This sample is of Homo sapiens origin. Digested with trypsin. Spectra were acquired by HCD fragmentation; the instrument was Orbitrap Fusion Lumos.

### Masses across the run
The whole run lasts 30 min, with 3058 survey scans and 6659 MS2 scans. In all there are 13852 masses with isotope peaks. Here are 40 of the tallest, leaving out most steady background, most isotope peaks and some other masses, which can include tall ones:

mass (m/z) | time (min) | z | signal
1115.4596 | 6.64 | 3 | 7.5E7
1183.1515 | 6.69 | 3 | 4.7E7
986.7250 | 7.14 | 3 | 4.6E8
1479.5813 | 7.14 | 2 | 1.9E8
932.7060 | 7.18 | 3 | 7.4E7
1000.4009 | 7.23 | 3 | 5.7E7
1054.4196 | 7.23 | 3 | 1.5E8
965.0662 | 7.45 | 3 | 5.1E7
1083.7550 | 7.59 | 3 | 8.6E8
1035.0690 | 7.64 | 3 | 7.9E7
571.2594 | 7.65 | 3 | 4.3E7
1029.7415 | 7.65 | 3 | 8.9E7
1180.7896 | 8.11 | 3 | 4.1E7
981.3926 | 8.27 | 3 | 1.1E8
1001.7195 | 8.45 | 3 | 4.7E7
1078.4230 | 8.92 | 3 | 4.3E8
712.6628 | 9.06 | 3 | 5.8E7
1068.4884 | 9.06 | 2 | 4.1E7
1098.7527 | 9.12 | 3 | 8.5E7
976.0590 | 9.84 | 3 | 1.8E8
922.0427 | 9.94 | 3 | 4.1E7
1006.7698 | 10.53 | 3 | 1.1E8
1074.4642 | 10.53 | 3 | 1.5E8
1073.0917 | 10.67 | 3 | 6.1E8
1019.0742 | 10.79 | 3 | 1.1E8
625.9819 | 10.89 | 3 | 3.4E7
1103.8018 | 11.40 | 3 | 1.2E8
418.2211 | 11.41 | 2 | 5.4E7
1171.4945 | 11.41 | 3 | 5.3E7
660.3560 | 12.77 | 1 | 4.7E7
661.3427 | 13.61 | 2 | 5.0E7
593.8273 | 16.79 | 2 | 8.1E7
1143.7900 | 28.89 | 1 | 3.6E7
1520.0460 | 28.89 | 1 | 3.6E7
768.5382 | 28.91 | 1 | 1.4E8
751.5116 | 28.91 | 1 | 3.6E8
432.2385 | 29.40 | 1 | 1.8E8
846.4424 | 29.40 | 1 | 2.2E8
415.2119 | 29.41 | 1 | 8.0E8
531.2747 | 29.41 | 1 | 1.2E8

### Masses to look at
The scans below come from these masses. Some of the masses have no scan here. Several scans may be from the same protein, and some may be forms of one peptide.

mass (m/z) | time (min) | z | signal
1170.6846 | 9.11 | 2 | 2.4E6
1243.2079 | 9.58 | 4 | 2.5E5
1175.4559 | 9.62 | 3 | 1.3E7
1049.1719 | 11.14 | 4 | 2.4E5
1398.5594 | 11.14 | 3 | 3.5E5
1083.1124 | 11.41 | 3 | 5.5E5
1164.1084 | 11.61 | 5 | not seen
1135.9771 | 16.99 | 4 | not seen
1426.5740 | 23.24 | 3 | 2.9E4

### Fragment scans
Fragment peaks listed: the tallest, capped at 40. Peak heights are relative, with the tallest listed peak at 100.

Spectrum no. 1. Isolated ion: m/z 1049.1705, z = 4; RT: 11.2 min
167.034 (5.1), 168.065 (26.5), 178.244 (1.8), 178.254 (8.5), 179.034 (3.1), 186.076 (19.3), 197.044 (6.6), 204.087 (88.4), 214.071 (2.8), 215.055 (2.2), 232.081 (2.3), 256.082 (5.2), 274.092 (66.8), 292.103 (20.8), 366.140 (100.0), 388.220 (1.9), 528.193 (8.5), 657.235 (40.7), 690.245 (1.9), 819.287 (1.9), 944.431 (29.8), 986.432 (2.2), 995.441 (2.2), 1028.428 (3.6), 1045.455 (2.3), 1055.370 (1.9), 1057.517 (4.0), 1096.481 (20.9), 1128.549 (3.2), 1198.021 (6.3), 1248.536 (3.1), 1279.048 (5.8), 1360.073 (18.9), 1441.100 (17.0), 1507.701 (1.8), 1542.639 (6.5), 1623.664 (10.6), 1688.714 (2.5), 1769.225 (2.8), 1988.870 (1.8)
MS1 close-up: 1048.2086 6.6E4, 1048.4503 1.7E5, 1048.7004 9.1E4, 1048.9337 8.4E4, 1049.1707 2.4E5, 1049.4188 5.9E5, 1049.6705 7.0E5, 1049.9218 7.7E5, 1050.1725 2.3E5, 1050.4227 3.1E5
Assigned peaks:
HexNAc-2H2O: 168.065
HexNAc-H2O: 186.076
HexNAc: 204.087
NeuAc-H2O: 274.092
NeuAc: 292.103
HexHexNAc: 366.140
y4: 388.220
Hex2HexNAc: 528.193
HexHexNAcNeuAc: 657.235
y9: 944.431
b9-NH3: 1028.428
b9: 1045.455
y10: 1057.517
Y1++: 1096.481
y11: 1128.549
Y2++: 1198.021
Y3++: 1279.048
Y4++: 1360.073
Y5++: 1441.100
Y0: 1988.870
Rank 1: WN(HexNAc4Hex5NeuAc2)NTGC(cam)QALPSQDEGPSK - 0.90
Source protein: Polymeric immunoglobulin receptor (PIGR, P01833)

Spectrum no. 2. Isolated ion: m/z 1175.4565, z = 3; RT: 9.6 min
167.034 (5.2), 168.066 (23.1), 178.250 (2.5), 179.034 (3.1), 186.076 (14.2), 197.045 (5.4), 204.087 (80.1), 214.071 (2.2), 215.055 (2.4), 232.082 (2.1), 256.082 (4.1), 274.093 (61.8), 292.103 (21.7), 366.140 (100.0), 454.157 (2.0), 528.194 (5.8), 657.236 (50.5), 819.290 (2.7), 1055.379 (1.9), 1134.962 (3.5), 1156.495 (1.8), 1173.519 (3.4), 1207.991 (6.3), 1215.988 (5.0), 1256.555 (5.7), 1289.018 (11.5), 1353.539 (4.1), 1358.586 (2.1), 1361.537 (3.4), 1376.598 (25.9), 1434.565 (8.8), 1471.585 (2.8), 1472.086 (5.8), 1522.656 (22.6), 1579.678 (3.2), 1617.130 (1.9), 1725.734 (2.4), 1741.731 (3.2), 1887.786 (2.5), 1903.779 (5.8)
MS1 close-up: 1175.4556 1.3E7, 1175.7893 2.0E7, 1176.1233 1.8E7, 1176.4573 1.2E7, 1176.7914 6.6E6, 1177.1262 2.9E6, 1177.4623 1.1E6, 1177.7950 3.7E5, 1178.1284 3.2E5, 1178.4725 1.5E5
Assigned peaks: none
Rank 1: unknown

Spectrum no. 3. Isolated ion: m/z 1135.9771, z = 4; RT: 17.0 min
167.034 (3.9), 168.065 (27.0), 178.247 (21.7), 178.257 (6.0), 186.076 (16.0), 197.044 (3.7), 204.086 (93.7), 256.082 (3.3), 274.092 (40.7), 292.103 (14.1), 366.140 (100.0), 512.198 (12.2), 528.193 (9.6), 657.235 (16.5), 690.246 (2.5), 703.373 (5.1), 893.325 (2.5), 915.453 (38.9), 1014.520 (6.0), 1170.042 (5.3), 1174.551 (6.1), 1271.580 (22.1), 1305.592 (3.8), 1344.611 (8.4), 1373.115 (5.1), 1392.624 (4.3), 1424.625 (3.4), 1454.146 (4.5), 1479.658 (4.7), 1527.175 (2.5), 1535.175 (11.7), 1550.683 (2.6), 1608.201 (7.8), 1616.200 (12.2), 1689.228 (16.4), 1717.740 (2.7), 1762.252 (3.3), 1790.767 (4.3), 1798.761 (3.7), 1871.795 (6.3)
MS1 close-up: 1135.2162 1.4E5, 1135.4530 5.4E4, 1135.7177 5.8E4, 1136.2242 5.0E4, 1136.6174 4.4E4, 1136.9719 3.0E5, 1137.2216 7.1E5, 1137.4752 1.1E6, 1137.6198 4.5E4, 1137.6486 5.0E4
Assigned peaks:
HexNAc-2H2O: 168.065
HexNAc-H2O: 186.076
HexNAc: 204.086
HexHexNAc: 366.140
HexHexNAcFuc: 512.198
Hex2HexNAc: 528.193
y6: 703.373
y8: 915.453
y9: 1014.520
Y0++: 1170.042
y10: 1174.551
Y1++: 1271.580
y11: 1305.592
Y1+Fuc++: 1344.611
Y2++: 1373.115
y12: 1392.624
b13: 1424.625
Y3++: 1454.146
y13: 1479.658
Y4++: 1535.175
y14: 1550.683
Y5++: 1616.200
Rank 1: GLTFQQNASSMC(cam)VPDQDTAIR, glycosylated (about 2200 Da of glycan, composition uncertain), taking the precursor as the M+2 isotope peak - 0.90
Source protein: Immunoglobulin heavy constant mu (IGHM, P01871) (or a close relative)

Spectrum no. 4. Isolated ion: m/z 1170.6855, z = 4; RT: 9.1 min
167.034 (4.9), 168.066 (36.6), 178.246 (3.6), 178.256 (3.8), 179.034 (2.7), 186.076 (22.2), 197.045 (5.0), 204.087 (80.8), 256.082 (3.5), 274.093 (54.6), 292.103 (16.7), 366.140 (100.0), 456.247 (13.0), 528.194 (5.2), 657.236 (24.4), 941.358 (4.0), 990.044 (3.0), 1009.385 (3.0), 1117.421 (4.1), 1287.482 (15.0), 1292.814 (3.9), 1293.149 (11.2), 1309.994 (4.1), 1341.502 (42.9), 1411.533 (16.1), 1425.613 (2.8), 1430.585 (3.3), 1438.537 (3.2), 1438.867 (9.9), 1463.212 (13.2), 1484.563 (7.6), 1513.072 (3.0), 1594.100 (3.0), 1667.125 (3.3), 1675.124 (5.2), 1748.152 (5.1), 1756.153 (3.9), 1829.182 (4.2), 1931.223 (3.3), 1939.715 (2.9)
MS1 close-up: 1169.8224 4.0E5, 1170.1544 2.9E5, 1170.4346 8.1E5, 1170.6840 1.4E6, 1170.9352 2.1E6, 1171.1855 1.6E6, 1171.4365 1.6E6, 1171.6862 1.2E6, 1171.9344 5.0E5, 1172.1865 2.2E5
Assigned peaks: none
Rank 1: no reliable match

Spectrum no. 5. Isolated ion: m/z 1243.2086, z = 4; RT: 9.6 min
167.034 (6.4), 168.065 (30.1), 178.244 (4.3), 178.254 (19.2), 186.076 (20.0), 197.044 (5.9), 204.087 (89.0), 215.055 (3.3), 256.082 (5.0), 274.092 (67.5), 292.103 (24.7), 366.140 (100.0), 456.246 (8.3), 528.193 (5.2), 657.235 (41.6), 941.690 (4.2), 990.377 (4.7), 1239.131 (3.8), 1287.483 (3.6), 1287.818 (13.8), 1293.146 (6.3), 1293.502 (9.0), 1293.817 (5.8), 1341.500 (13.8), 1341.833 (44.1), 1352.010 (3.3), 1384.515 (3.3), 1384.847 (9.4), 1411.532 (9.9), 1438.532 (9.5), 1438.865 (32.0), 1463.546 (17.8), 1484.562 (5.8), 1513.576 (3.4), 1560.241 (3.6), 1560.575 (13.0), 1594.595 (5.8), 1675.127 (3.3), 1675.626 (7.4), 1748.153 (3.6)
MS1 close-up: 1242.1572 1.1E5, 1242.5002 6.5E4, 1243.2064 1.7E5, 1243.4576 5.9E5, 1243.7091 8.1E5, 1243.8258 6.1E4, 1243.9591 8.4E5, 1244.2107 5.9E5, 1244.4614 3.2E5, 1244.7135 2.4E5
Assigned peaks: none
Rank 1: no peptide assigned

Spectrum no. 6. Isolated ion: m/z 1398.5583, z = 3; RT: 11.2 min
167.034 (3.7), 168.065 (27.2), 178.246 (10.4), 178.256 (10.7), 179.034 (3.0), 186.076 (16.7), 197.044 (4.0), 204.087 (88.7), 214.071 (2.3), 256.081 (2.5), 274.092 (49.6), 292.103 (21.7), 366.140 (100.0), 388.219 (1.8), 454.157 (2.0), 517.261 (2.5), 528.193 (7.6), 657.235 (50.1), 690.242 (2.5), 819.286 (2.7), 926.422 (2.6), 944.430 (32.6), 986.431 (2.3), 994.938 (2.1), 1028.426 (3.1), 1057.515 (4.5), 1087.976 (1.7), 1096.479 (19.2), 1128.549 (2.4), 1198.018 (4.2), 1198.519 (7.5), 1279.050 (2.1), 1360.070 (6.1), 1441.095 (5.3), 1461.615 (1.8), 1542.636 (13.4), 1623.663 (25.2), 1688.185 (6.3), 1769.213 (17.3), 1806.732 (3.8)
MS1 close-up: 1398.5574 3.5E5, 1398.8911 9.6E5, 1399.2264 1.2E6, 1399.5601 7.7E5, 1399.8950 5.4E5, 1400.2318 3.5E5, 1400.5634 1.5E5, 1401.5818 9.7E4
Assigned peaks:
HexNAc-2H2O: 168.065
HexNAc-H2O: 186.076
HexNAc: 204.087
NeuAc-H2O: 274.092
NeuAc: 292.103
HexHexNAc: 366.140
y4: 388.219
y5: 517.261
Hex2HexNAc: 528.193
HexHexNAcNeuAc: 657.235
y9-H2O: 926.422
y9: 944.430
Y0++: 994.938
b9-NH3: 1028.426
y10: 1057.515
Y1++: 1096.479
y11: 1128.549
Y2++: 1198.018
Y2++ 13C: 1198.519
Y3++: 1279.050
Y4++: 1360.070
Y5++: 1441.095
Rank 1: WN(HexNAc4Hex5NeuAc2)NTGC(cam)QALPSQDEGPSK - 0.90
Source protein: Polymeric immunoglobulin receptor (PIGR, P01833)

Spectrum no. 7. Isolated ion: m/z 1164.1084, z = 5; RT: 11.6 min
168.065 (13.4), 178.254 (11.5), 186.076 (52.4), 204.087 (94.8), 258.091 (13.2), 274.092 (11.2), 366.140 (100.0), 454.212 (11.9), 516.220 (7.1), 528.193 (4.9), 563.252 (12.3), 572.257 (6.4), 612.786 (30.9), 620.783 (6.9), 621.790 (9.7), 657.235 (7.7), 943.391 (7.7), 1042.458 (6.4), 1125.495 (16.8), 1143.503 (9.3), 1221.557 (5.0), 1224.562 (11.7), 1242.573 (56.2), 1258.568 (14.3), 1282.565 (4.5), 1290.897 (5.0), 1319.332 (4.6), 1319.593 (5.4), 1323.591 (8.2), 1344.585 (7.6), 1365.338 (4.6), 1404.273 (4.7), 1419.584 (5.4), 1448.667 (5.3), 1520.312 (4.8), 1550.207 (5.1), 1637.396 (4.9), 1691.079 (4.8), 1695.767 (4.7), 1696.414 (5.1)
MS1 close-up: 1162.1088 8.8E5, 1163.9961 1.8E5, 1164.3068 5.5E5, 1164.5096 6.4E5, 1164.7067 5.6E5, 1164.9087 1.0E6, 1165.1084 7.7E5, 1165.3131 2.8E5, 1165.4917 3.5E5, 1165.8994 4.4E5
Assigned peaks: none
Rank 1: no confident match

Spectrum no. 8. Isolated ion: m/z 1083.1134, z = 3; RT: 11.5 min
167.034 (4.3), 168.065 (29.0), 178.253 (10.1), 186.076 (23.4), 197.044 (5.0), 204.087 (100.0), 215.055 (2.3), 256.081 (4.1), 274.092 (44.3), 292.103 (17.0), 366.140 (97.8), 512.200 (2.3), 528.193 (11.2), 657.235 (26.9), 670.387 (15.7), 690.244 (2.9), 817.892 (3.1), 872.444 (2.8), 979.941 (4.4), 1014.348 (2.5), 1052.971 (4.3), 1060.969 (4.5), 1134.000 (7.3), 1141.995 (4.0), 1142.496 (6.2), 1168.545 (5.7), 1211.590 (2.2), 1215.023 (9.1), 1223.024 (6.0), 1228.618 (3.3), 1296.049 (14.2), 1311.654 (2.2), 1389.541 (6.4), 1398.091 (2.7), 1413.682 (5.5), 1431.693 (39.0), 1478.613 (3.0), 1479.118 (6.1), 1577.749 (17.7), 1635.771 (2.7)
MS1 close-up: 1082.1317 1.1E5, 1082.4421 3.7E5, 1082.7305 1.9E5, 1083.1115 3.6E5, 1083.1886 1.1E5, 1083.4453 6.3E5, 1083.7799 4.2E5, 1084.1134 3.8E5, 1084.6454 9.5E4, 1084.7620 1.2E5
Assigned peaks:
HexNAc-2H2O: 168.065
HexNAc-H2O: 186.076
HexNAc: 204.087
NeuAc-H2O: 274.092
NeuAc: 292.103
HexHexNAc: 366.140
HexHexNAcFuc: 512.200
Hex2HexNAc: 528.193
HexHexNAcNeuAc: 657.235
y6: 670.387
Y2++: 817.892
y8: 872.444
Y4++: 979.941
Y5++: 1060.969
Y0: 1228.618
Y1: 1431.693
Y1+Fuc: 1577.749
Rank 1: EN(HexNAc3Hex6Fuc1NeuAc1)ISDPTSPLR - 0.90
Source protein: Immunoglobulin J chain (JCHAIN, P01591)

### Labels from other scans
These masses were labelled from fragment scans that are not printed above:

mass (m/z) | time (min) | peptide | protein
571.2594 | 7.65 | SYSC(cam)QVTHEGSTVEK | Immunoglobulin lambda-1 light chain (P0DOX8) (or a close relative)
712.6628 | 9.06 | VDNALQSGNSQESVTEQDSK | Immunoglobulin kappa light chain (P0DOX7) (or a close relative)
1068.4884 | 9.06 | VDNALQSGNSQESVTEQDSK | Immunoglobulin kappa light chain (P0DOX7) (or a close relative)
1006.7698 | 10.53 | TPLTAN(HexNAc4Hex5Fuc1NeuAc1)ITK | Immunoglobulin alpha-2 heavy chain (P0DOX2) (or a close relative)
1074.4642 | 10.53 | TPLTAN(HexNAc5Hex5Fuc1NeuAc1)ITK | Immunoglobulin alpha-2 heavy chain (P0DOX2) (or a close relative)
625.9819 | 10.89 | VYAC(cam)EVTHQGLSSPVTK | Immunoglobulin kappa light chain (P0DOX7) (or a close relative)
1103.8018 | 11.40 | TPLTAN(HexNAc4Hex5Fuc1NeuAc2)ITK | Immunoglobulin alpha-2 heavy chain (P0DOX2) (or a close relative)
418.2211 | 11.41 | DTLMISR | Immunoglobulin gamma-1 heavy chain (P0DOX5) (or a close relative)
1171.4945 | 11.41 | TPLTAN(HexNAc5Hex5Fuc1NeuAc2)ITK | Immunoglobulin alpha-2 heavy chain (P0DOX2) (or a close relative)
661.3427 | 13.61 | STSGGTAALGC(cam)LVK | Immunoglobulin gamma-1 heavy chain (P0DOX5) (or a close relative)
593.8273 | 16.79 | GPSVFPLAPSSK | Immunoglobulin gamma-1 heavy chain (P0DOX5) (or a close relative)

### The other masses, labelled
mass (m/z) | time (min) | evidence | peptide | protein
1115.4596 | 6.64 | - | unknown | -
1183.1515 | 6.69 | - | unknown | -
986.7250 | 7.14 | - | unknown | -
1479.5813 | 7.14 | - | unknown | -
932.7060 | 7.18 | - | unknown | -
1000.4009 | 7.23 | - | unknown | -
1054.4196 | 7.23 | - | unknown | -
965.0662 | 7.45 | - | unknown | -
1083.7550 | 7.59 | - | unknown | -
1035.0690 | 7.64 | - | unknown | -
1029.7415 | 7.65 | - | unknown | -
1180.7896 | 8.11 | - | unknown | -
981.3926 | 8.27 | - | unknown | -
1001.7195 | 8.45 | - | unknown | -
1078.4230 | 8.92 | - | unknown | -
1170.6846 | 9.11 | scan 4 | unknown | -
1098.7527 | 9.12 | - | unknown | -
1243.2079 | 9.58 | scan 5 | unknown | -
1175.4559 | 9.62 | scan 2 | unknown | -
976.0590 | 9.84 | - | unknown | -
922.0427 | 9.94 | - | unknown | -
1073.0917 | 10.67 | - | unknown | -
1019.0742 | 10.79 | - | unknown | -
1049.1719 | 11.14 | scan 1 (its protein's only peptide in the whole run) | WN(HexNAc4Hex5NeuAc2)NTGC(cam)QALPSQDEGPSK | PIGR (rests on one peptide)
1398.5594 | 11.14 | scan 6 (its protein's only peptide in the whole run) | WN(HexNAc4Hex5NeuAc2)NTGC(cam)QALPSQDEGPSK | PIGR (rests on one peptide)
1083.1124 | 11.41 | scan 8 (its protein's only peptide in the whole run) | EN(HexNAc3Hex6Fuc1NeuAc1)ISDPTSPLR | JCHAIN (rests on one peptide)
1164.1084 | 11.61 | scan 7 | unknown | -
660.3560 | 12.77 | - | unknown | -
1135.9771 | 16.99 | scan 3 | GLTFQQNASSMC(cam)VPDQDTAIR with an N-glycan of about 2200 Da, composition not settled, taking the precursor as the M+2 isotope peak | IGHM (or a close relative)
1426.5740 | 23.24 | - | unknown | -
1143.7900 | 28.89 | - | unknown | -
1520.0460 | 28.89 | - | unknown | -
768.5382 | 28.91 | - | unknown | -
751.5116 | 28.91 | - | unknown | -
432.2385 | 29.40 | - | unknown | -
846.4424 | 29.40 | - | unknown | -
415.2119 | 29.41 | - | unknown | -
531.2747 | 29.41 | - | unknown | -